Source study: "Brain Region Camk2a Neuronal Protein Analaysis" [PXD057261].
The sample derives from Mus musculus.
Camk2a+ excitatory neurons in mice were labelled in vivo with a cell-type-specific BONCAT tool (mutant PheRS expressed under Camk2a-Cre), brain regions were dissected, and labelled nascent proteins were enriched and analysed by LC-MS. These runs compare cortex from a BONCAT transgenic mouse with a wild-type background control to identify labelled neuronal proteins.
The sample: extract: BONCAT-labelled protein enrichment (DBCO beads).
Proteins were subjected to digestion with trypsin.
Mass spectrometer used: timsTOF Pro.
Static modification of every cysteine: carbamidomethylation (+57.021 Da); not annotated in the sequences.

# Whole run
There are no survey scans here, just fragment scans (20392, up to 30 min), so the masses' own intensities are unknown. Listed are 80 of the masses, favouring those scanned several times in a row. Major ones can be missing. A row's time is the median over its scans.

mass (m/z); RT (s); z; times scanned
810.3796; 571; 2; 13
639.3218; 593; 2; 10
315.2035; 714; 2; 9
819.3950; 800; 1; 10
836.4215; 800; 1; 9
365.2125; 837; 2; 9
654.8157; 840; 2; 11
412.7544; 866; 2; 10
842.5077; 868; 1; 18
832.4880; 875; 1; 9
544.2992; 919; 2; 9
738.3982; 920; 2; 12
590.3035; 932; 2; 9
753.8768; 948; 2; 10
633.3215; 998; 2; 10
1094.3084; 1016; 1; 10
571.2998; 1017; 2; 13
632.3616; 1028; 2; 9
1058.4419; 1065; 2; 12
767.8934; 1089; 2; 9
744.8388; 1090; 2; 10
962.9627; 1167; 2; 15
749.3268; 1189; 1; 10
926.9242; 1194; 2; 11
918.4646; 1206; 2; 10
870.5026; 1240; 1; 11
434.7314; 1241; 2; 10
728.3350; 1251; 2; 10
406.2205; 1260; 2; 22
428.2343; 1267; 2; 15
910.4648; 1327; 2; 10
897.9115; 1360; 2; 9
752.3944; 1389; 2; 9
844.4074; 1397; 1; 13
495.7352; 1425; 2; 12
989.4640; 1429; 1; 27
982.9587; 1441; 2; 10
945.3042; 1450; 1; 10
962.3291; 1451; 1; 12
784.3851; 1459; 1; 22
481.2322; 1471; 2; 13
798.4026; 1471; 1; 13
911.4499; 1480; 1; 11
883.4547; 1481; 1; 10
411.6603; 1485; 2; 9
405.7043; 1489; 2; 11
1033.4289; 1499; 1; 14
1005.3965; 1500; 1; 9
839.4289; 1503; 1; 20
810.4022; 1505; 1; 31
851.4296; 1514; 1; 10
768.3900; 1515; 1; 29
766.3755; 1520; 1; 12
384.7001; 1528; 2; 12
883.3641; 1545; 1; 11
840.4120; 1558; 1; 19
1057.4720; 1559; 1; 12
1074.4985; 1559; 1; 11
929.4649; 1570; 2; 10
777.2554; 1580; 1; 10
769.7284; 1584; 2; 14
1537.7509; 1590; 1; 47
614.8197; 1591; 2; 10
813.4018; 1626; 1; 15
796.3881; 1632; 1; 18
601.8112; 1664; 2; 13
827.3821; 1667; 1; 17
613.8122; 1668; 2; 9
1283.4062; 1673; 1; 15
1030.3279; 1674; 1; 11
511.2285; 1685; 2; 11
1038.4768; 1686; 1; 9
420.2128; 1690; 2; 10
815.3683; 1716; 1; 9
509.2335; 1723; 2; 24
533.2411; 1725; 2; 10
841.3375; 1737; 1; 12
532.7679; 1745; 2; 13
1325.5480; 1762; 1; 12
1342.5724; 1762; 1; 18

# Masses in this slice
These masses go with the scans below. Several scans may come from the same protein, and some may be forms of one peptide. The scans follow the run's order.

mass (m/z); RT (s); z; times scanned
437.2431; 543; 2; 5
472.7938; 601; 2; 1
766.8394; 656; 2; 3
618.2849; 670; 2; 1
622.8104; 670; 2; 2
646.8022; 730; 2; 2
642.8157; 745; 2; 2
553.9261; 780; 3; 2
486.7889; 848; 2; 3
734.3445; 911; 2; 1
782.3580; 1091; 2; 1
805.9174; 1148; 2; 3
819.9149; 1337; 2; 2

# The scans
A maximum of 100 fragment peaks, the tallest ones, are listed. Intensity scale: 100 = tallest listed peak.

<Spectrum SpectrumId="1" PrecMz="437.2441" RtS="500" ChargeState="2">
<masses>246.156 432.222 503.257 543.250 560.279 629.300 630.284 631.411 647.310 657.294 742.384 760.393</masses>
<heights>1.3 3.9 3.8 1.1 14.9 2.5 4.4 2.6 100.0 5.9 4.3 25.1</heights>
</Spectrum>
Possible peptides:
  ILSGAGEAR, 99%
Protein: Plasma membrane calcium-transporting ATPase 2 (Atp2b2, Q9R0K7)
Fragment annotation:
ion	m/z
y2	246.156
y4	432.222
y5	503.257
y6	560.279
y7	647.310
y8	760.393
y6-NH3	543.250
y7-H2O	629.300
y7-NH3	630.284
y8-H2O	742.384

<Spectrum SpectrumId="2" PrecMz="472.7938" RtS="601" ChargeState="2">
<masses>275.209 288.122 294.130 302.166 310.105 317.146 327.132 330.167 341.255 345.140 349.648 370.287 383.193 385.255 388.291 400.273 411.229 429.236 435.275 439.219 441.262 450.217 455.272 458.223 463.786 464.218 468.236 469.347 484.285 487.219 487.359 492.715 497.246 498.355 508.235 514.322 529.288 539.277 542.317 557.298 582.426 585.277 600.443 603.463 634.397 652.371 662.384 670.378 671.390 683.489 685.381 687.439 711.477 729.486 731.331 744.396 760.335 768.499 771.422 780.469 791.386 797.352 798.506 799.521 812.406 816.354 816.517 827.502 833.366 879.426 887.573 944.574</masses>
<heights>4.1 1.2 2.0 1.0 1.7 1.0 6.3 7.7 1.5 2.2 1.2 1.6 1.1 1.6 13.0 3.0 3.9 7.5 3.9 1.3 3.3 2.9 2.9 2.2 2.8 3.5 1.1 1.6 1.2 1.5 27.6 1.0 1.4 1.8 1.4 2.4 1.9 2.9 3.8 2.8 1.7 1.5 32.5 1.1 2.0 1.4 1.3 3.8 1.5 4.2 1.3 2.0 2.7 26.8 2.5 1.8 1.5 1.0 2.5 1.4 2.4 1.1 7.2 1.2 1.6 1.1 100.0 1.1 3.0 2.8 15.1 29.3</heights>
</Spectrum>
Possible peptides:
  GASEIVLKK, 99%
Protein: Plasma membrane calcium-transporting ATPase 2 (Atp2b2, Q9R0K7)
Fragment annotation:
ion	m/z
y2	275.209
y3	388.291
y4	487.359
y5	600.443
y6	729.486
y7	816.517
b4	345.140
b5	458.223
b6	557.298
b7	670.378
y4-H2O	469.347
y6-H2O	711.477
y7-H2O	798.506
y8-H2O 2+	435.275
b4-H2O	327.132
b6-H2O	539.277
b7-H2O	652.371
a4	317.146
precursor-H2O 2+	463.786
precursor	944.574
SEI internal	330.167
VLK internal	341.255
SEIV internal	429.236

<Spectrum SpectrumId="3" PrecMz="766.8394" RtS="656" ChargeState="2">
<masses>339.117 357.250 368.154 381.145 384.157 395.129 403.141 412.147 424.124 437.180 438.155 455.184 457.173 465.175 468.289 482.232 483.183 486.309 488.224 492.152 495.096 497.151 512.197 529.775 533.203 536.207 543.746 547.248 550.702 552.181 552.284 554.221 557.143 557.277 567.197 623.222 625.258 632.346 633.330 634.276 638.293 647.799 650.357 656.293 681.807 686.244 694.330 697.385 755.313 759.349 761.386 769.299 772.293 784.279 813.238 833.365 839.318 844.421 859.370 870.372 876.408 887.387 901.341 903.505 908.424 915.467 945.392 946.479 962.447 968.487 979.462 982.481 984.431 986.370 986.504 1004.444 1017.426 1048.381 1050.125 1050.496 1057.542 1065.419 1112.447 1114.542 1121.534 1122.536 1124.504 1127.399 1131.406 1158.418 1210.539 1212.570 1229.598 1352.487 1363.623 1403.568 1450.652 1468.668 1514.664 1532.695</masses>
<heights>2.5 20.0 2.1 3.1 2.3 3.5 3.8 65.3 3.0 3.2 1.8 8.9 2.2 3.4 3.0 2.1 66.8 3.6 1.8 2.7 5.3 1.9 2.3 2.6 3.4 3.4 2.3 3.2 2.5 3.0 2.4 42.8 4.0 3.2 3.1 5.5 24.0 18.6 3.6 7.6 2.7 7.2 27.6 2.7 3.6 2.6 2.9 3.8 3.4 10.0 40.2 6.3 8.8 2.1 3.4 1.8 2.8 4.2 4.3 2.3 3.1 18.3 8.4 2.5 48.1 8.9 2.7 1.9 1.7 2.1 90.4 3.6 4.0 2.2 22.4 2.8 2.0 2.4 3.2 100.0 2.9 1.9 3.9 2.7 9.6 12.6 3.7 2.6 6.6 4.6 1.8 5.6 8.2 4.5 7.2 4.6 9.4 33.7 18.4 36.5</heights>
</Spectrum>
Possible peptides:
  [-17.0265]-QQDGAAAM[+15.9949]EM[+15.9949]QPLK, 99%
Protein: Plasma membrane calcium-transporting ATPase 2 (Atp2b2, Q9R0K7)
Fragment annotation:
ion	m/z
y3	357.250
y5	632.346
y6	761.386
y7	908.424
y8	979.462
y9	1050.496
y10	1121.534
b4	412.147
b5	483.183
b6	554.221
b7	625.258
b8	772.293
b9	901.341
b10	1048.381
y6-CH4SO	697.385
y7-CH4SO	844.421
y8-CH4SO	915.467
y9-CH4SO	986.504
y10-CH4SO	1057.542
y12-H2O 2+	638.293
b5-H2O	465.175
b6-H2O	536.207
b11-H2O	1158.418
M[+15.9949]EM[+15.9949] internal	424.124
M[+15.9949]EM[+15.9949]Q internal	552.181
y10 13C	1122.536

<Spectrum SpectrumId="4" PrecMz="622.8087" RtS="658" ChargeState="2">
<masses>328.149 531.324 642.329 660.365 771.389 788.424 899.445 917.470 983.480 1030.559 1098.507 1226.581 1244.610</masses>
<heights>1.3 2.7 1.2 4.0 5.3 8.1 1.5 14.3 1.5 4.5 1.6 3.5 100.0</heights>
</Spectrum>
Possible peptides:
  [+27.9949]-GEIEQERIDK, 45%
  [+27.9949]-GEIEQERLDK, 45%
Mass alone cannot separate the I and L versions.
Protein: Plasma membrane calcium-transporting ATPase 2 (Atp2b2, Q9R0K7) (or a close relative)
Fragment annotation under the best match:
ion	m/z
y4	531.324
y5	660.365
y6	788.424
y7	917.470
y8	1030.559
b3	328.149
b8	983.480
b9	1098.507
y6-NH3	771.389
precursor	1244.610

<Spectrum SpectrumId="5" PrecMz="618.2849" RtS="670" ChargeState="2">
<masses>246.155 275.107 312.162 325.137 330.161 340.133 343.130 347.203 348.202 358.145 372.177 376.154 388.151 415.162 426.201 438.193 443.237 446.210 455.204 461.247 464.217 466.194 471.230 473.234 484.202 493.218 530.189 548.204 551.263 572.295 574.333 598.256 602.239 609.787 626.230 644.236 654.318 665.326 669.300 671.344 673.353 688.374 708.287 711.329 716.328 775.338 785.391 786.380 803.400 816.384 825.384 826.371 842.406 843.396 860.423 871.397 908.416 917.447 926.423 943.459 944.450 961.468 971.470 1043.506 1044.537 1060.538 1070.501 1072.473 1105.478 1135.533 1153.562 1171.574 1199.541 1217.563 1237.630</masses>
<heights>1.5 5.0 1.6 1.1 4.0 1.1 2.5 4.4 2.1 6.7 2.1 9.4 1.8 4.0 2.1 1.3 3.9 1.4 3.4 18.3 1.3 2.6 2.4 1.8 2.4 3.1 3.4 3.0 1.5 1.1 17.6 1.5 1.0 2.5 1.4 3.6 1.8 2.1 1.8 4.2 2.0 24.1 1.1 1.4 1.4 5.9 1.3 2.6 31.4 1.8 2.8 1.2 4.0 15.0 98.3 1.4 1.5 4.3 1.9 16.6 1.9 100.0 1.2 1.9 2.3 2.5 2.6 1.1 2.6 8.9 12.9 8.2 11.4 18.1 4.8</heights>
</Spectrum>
Possible peptides:
  [+27.9949]-M[+15.9949]VTGDNINTAR, 90%
Protein: Plasma membrane calcium-transporting ATPase 2 (Atp2b2, Q9R0K7) (or a close relative)
Fragment annotation:
ion	m/z
y2	246.155
y3	347.203
y4	461.247
y5	574.333
y6	688.374
y7	803.400
y8	860.423
y9	961.468
y10	1060.538
b2	275.107
b3	376.154
b5	548.204
b7	775.338
y4-H2O	443.237
y6-NH3	671.344
y7-H2O	785.391
y7-NH3	786.380
y8-H2O	842.406
y8-NH3	843.396
y9-H2O	943.459
y9-NH3	944.450
y10-NH3	1043.506
b3-H2O	358.145
b4-H2O	415.162
b5-CH4SO	484.202
b5-H2O	530.189
b6-H2O	644.236
b7-CH4SO	711.329
b9-CH4SO	926.423

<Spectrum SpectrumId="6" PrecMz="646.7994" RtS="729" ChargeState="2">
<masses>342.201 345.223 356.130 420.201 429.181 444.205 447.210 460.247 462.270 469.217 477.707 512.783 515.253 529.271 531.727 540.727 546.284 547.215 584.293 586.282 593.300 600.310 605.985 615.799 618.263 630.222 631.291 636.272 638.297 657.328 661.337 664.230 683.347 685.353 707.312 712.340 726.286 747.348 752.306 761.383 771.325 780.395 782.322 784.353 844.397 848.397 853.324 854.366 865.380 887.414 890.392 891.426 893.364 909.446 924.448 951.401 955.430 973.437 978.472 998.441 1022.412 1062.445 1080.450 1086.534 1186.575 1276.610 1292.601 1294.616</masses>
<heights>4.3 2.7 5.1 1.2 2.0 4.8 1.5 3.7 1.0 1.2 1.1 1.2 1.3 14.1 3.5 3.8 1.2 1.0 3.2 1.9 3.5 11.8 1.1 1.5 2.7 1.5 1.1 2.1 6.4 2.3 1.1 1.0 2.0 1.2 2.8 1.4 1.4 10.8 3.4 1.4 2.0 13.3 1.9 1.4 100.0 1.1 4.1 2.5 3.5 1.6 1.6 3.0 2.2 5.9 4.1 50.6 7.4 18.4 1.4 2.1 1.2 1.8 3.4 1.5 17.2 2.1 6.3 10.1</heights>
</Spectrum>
Possible peptides:
  VIEPM[+31.9898]ACDGLR, 90%
Protein: Plasma membrane calcium-transporting ATPase 2 (Atp2b2, Q9R0K7)
Fragment annotation:
ion	m/z
y3	345.223
y4	460.247
y8	951.401
y9	1080.450
y9 2+	540.727
b3	342.201
y9-H2O	1062.445
y9-H2O 2+	531.727
precursor-NH3 2+	638.297
precursor	1292.601

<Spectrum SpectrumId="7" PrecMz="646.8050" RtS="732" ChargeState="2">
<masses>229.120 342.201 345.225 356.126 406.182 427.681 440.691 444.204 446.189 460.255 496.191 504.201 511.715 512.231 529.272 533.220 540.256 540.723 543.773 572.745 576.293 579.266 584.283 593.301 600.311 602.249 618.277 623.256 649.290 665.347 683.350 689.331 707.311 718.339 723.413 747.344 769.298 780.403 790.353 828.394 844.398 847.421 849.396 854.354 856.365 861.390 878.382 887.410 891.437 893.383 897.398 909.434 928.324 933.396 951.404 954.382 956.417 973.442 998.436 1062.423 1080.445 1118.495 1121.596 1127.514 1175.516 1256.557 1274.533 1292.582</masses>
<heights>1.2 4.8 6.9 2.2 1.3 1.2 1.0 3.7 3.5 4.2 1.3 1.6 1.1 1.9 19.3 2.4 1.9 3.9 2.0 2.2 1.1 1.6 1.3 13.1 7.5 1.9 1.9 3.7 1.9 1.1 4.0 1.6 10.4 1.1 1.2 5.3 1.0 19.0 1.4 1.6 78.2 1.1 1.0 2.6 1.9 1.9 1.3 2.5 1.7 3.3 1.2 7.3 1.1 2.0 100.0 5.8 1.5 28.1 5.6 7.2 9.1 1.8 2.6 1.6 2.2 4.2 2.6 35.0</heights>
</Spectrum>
The same precursor as scan 6 and at about the same time. The peaks in common include that scan's b3, y3, y4, y8, y9 and y9 2+.
Possible peptides:
  VIEPM[+31.9898]ACDGLR, 90%
Protein: Plasma membrane calcium-transporting ATPase 2 (Atp2b2, Q9R0K7)
Fragment annotation:
ion	m/z
y3	345.225
y4	460.255
y7	854.354
y7 2+	427.681
y8	951.404
y9	1080.445
y9 2+	540.723
b3	342.201
b10	1118.495
y8-H2O	933.396
y9-H2O	1062.423
y10-H2O	1175.516
b5-H2O	584.283

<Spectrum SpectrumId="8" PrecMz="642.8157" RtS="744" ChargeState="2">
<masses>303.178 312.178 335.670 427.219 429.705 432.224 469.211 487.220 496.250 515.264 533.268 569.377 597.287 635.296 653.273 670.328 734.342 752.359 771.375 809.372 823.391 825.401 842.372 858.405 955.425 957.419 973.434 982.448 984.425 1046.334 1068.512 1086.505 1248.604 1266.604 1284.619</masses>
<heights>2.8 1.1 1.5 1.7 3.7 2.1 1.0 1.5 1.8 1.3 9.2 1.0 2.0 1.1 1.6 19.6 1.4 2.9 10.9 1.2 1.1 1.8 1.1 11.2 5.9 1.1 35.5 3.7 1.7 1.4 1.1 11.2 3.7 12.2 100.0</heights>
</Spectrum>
Possible peptides:
  [+27.9949]-GIIDSTHTEQR, 85%
Protein: Plasma membrane calcium-transporting ATPase 2 (Atp2b2, Q9R0K7)
Fragment annotation:
ion	m/z
y2	303.178
y3	432.224
y4	533.268
y5	670.328
y5 2+	335.670
y6	771.375
y7	858.405
y7 2+	429.705
y8	973.434
y8 2+	487.220
b4	427.219
b7	752.359
b9	982.448
y8-H2O	955.425
y9-H2O	1068.512
b6-H2O	597.287
b7-H2O	734.342
precursor	1284.619

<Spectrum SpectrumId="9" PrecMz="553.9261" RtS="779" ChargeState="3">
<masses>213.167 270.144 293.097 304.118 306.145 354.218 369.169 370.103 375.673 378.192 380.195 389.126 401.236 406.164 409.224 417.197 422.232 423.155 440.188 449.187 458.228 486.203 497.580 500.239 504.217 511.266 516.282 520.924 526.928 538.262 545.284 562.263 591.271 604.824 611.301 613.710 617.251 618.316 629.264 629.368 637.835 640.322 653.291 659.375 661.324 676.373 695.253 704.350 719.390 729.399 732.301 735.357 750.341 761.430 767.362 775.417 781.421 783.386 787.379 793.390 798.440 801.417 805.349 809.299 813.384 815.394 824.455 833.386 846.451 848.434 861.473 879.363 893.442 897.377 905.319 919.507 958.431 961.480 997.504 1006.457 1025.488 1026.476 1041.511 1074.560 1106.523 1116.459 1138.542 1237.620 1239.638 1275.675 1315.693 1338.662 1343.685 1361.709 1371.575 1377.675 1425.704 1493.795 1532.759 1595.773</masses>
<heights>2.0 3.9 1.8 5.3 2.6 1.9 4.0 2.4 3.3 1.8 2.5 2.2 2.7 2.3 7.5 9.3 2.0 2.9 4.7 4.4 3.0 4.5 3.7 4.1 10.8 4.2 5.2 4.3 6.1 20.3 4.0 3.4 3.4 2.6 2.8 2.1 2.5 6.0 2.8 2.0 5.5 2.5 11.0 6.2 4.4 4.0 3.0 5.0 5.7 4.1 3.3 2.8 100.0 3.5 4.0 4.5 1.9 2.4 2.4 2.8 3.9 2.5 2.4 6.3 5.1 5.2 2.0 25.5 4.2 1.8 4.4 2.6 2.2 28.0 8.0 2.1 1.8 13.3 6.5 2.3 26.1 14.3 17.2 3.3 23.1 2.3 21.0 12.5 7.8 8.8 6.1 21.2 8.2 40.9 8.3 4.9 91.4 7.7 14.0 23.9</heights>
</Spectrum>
Possible peptides:
  SM[+15.9949]STVIKM[+15.9949]PDESFR, 99%
Protein: Plasma membrane calcium-transporting ATPase 2 (Atp2b2, Q9R0K7)
Fragment annotation:
ion	m/z
y3	409.224
y4	538.262
y5	653.291
y6	750.341
y6 2+	375.673
y7	897.377
y7 2+	449.187
y8	1025.488
y9	1138.542
y10	1237.620
y11	1338.662
y12	1425.704
b4	423.155
y7-H2O	879.363
y7-H2O 2+	440.188
y8-CH4SO	961.480
y9-CH4SO	1074.560
y11-NH3 2+	661.324
y12-CH4SO	1361.709
y12-H2O 2+	704.350
b5-CH4SO	458.228
b5-H2O	504.217
STVI internal	401.236

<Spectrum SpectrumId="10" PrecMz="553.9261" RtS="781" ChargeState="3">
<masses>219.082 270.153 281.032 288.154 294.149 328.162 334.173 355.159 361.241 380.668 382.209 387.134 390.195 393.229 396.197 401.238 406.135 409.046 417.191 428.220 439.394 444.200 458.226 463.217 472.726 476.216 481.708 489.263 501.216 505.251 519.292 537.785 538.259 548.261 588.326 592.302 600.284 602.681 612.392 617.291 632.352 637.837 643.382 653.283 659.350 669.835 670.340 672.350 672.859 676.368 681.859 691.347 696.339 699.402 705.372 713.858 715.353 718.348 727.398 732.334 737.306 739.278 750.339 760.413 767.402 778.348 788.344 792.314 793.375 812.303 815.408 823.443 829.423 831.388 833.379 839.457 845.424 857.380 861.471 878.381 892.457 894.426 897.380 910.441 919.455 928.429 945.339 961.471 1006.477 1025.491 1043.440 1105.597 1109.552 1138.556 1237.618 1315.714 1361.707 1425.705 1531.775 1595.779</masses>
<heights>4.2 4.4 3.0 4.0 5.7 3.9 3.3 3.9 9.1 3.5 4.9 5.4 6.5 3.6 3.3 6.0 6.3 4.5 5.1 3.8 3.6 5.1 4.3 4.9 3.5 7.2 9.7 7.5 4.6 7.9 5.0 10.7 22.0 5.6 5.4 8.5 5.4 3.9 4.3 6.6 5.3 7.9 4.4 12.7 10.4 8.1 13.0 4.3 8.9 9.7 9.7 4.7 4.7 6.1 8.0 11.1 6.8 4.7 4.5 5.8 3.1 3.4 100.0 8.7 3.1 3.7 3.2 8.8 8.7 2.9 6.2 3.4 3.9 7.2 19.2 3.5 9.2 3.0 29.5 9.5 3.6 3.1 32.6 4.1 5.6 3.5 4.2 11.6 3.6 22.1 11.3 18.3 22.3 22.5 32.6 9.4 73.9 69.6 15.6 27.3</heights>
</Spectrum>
Same precursor as scan 9 and at about the same time. Recurring here: that scan's y4, y5, y6, y7, y8, y9, y10 and y12.
Possible peptides:
  SM[+15.9949]STVIKM[+15.9949]PDESFR, 99%
Protein: Plasma membrane calcium-transporting ATPase 2 (Atp2b2, Q9R0K7)
Fragment annotation:
ion	m/z
y4	538.259
y5	653.283
y6	750.339
y7	897.380
y8	1025.491
y9	1138.556
y10	1237.618
y11 2+	669.835
y12	1425.705
b7 2+	382.209
b8	910.441
y6-H2O	732.334
y7-CH4SO	833.379
y8-CH4SO	961.471
y11-CH4SO 2+	637.837
y12-CH4SO	1361.707
y13-NH3 2+	778.348
b5-CH4SO	458.226
b6-H2O	617.291
b7-CH4SO	699.402
precursor-NH3 3+	548.261
STV internal	288.154
STVI internal	401.238
y11 2+ 13C	670.340

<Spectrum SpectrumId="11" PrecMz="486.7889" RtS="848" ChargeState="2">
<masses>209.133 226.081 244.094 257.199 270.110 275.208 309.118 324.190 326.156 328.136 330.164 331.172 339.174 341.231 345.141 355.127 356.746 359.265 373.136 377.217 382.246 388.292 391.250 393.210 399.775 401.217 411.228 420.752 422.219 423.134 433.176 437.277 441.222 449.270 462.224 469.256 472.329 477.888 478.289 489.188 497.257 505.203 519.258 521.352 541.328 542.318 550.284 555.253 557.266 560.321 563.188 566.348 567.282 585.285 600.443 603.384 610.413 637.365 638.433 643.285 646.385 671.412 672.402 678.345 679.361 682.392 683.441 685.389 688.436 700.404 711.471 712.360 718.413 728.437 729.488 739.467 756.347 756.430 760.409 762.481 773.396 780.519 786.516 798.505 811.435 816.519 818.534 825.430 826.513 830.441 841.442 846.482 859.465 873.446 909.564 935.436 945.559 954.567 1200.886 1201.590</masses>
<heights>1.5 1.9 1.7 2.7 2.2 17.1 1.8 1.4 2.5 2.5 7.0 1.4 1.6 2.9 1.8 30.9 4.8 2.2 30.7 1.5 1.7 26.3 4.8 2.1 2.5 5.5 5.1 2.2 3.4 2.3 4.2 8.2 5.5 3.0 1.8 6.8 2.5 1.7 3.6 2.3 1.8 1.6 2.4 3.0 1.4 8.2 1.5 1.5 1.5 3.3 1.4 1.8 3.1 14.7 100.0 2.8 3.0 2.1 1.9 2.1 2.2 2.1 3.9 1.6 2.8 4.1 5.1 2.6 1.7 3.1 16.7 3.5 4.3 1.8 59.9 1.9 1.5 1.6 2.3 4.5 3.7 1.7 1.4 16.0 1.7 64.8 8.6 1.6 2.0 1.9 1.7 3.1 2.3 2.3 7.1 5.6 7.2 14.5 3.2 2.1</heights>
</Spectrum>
Compared with scan 2, the neutral mass is about 27.99 Da heavier. The peaks in common include scan 2's y2, y3, y5, y6 and y7. Moved by the same mass: scan 2's b4 to 373.136, b6 to 585.285.
Possible peptides:
  [+27.9949]-GASEIVLKK, 90%
Protein: Plasma membrane calcium-transporting ATPase 2 (Atp2b2, Q9R0K7)
Fragment annotation:
ion	m/z
y2	275.208
y3	388.292
y5	600.443
y6	729.488
y7	816.519
b3	244.094
b4	373.136
b6	585.285
y2-H2O	257.199
y6-H2O	711.471
y7-H2O	798.505
b3-H2O	226.081
b4-H2O	355.127
b6-H2O	567.282
a4	345.141
SEI internal	330.164

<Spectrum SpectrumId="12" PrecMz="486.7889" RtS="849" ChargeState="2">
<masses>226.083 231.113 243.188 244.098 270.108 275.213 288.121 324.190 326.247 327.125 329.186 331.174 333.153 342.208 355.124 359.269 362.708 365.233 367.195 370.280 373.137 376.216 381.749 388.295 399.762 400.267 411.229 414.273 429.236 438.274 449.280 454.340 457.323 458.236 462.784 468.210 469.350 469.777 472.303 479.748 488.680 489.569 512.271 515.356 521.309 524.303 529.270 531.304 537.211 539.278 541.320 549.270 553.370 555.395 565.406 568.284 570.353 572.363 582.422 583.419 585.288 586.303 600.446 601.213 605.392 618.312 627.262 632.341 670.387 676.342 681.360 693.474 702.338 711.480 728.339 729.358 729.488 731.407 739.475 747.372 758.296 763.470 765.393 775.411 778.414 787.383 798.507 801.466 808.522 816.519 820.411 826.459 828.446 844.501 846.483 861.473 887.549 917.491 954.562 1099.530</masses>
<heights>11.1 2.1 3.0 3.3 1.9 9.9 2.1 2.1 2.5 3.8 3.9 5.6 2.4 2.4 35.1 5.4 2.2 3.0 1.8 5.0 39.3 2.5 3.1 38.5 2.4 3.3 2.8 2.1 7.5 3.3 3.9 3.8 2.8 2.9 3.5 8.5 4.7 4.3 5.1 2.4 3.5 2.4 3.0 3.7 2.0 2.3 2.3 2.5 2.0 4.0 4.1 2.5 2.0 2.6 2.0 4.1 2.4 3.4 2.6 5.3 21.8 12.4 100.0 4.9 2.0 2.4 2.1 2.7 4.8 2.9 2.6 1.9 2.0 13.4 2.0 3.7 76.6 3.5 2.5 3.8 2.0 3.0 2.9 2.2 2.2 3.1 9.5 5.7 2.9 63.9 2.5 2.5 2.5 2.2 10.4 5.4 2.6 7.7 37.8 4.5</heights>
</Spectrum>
The same precursor as scan 11 and at about the same time. Recurring here: that scan's b4, b6, y2, y3, y5, y6 and y7.
Possible peptides:
  [+27.9949]-GASEIVLKK, 90%
Protein: Plasma membrane calcium-transporting ATPase 2 (Atp2b2, Q9R0K7)
Fragment annotation:
ion	m/z
y2	275.213
y3	388.295
y5	600.446
y6	729.488
y7	816.519
y8	887.549
b4	373.137
b6	585.288
b8	826.459
y3-H2O	370.280
y4-H2O	469.350
y5-NH3	583.419
y6-H2O	711.480
y7-H2O	798.507
y7-H2O 2+	399.762
b3-H2O	226.083
b4-H2O	355.124
b5-H2O	468.210
ASE-H2O internal	270.108
ASE internal	288.121
IVL internal	326.247
SEIV internal	429.236
IVLK internal	454.340

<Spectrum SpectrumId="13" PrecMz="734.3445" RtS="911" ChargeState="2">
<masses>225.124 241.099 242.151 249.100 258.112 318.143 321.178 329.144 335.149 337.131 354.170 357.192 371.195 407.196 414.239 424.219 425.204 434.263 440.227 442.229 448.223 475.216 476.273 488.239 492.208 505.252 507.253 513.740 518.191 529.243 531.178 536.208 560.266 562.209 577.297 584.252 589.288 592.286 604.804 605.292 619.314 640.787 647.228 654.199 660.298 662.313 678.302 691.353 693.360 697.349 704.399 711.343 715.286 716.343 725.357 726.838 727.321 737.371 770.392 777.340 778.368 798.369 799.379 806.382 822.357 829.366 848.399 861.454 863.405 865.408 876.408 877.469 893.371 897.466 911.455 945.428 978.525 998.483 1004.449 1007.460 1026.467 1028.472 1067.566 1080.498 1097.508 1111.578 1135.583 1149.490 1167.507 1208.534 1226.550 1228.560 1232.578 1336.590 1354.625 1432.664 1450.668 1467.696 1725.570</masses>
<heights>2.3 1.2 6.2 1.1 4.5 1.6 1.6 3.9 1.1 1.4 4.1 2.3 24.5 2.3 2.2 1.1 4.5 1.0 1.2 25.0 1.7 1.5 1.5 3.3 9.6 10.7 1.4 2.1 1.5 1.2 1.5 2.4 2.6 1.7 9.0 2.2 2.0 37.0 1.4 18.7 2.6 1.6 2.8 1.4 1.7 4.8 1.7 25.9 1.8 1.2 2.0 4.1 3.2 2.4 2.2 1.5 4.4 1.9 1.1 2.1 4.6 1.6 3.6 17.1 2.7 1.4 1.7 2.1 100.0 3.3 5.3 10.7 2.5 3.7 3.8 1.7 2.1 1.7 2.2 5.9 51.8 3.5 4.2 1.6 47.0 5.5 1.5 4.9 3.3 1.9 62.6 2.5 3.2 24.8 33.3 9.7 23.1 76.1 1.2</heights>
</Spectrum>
Possible peptides:
  IQEAYGDVSGLCR, 99%
Protein: a variant or close relative of Plasma membrane calcium-transporting ATPase 2 (Atp2b2, Q9R0K7)
Fragment annotation:
ion	m/z
y2	335.149
y4	505.252
y5	592.286
y6	691.353
y7	806.382
y8	863.405
y9	1026.467
y9 2+	513.740
y10	1097.508
y11	1226.550
b2	242.151
b3	371.195
b4	442.229
b5	605.292
b6	662.313
b7	777.340
b8	876.408
y11-H2O	1208.534
y12-H2O	1336.590
b2-NH3	225.124
b3-NH3	354.170
b4-H2O	424.219
b4-NH3	425.204
b9-H2O	945.428
a5	577.297
precursor	1467.696
QEA internal	329.144
QEAY internal	492.208

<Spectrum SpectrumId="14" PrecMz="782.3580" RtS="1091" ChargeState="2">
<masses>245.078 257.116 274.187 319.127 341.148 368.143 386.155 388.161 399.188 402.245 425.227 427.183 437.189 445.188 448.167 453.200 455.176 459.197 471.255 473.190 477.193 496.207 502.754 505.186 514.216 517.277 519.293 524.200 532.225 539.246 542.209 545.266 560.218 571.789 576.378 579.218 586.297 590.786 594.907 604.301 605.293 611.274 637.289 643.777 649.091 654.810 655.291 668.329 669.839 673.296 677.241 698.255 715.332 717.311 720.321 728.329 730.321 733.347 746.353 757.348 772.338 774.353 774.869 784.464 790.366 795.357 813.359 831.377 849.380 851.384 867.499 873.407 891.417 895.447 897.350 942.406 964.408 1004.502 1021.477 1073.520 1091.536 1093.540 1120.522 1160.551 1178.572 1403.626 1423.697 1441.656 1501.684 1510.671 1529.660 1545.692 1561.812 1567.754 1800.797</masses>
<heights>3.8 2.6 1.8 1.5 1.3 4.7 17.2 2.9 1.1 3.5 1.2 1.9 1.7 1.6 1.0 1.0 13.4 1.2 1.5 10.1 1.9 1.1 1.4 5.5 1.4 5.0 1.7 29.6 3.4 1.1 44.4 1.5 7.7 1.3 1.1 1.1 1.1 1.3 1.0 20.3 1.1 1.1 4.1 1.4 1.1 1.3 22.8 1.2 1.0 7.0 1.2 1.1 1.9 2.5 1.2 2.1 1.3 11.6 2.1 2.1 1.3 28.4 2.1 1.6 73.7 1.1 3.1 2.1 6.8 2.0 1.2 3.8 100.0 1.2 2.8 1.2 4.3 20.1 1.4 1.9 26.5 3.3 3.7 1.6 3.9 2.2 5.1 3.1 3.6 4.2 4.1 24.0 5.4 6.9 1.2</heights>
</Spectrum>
Possible peptides:
  [+27.9949]-IDESSLTGESDQVR, 90%
Protein: Plasma membrane calcium-transporting ATPase 2 (Atp2b2, Q9R0K7)
Fragment annotation:
ion	m/z
y2	274.187
y3	402.245
y4	517.277
y5	604.301
y6	733.347
y7	790.366
y8	891.417
y9	1004.502
y9 2+	502.754
y10	1091.536
y11	1178.572
b2	257.116
b3	386.155
b4	473.190
b5	560.218
b6	673.296
b7	774.353
b8	831.377
y5-H2O	586.297
y6-H2O	715.332
y8-H2O	873.407
y10-H2O	1073.520
y11-H2O	1160.551
b3-H2O	368.143
b4-H2O	455.176
b5-H2O	542.209
b6-H2O	655.291
b8-H2O	813.359
b9-H2O	942.406
a5	532.225
a7	746.353
DE internal	245.078

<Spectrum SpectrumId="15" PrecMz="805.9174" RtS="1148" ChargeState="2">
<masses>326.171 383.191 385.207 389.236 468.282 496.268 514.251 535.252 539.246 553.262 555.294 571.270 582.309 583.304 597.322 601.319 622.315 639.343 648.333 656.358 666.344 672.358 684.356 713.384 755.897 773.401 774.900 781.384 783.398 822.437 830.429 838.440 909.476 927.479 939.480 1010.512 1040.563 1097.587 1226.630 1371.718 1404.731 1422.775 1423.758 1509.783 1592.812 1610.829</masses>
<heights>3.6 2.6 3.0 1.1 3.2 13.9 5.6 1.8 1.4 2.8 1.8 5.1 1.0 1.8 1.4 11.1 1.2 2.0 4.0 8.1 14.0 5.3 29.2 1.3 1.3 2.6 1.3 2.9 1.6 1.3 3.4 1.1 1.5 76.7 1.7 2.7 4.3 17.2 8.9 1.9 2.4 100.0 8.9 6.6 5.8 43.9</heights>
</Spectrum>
Possible peptides:
  TSPVEGLPGTAPDLEK, 99%
Protein: Plasma membrane calcium-transporting ATPase 2 (Atp2b2, Q9R0K7)
Fragment annotation:
ion	m/z
y3	389.236
y5	601.319
y6	672.358
y7	773.401
y8	830.429
y9	927.479
y10	1040.563
y11	1097.587
y12	1226.630
y15	1509.783
b4	385.207
b5	514.251
b6	571.270
b7	684.356
b9	838.440
b10	939.480
b11	1010.512
y5-H2O	583.304
y9-H2O	909.476
y14-H2O	1404.731
b6-H2O	553.262
b7-H2O	666.344
a7	656.358
precursor	1610.829
PVE internal	326.171
PVEG internal	383.191
PGTAPD internal	539.246

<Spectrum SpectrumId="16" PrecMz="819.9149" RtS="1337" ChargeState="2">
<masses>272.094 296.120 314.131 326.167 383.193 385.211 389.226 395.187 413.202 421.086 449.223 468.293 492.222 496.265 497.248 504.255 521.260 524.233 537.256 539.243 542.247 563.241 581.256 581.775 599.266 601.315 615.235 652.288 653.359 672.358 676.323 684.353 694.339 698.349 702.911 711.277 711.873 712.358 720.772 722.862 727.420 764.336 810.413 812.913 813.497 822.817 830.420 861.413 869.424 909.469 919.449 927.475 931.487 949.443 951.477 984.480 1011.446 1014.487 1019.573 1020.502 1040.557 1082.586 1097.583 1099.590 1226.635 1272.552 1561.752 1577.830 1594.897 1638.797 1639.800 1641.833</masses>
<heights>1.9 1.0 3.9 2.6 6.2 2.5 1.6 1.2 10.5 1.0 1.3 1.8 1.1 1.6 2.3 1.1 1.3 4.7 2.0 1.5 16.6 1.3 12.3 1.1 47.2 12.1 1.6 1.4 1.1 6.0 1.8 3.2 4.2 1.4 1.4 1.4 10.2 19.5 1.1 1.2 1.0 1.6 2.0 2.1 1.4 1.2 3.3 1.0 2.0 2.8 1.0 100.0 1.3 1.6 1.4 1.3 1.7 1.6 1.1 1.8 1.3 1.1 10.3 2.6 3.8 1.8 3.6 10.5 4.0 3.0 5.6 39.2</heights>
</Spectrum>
Compared with scan 15, this peptide measures about 27.99 Da heavier. The peaks in common include scan 15's y5, y6, y8, y9, y10, y11 and y12. Shifted by that mass: scan 15's b4 to 413.202, b5 to 542.247, b6 to 599.266, b7 to 712.358.
Possible peptides:
  [+27.9949]-TSPVEGLPGTAPDLEK, 85%
Protein: Plasma membrane calcium-transporting ATPase 2 (Atp2b2, Q9R0K7)
Fragment annotation:
ion	m/z
y5	601.315
y6	672.358
y8	830.420
y9	927.475
y10	1040.557
y11	1097.583
y12	1226.635
y14 2+	711.873
b3	314.131
b4	413.202
b5	542.247
b6	599.266
b7	712.358
y9-H2O	909.469
b3-H2O	296.120
b4-H2O	395.187
b5-H2O	524.233
b6-H2O	581.256
b7-H2O	694.339
b11-H2O	1020.502
a7	684.353
PVEG internal	383.193
PGTAPD internal	539.243

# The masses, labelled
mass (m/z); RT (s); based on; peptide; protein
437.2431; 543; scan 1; ILSGAGEAR; Atp2b2
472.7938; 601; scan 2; GASEIVLKK; Atp2b2
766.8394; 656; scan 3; [-17.0265]-QQDGAAAM[+15.9949]EM[+15.9949]QPLK; Atp2b2
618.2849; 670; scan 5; [+27.9949]-M[+15.9949]VTGDNINTAR; Atp2b2 (or a close relative)
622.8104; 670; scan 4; [+27.9949]-GEIEQERIDK (I or L uncertain); Atp2b2 (or a close relative)
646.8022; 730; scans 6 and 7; VIEPM[+31.9898]ACDGLR; Atp2b2
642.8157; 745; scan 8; [+27.9949]-GIIDSTHTEQR; Atp2b2
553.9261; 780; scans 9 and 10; SM[+15.9949]STVIKM[+15.9949]PDESFR; Atp2b2
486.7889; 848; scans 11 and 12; [+27.9949]-GASEIVLKK; Atp2b2
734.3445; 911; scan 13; IQEAYGDVSGLCR; a variant or close relative of Atp2b2
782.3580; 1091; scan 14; [+27.9949]-IDESSLTGESDQVR; Atp2b2
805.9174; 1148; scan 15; TSPVEGLPGTAPDLEK; Atp2b2
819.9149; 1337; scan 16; [+27.9949]-TSPVEGLPGTAPDLEK; Atp2b2

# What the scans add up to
- Scans 1, 2, 3, 4, 5, 6, 7, 8, 9, 10, 11, 12, 13, 14, 15 and 16: 11 peptides of Plasma membrane calcium-transporting ATPase 2 (Atp2b2, Q9R0K7) or of its close relatives.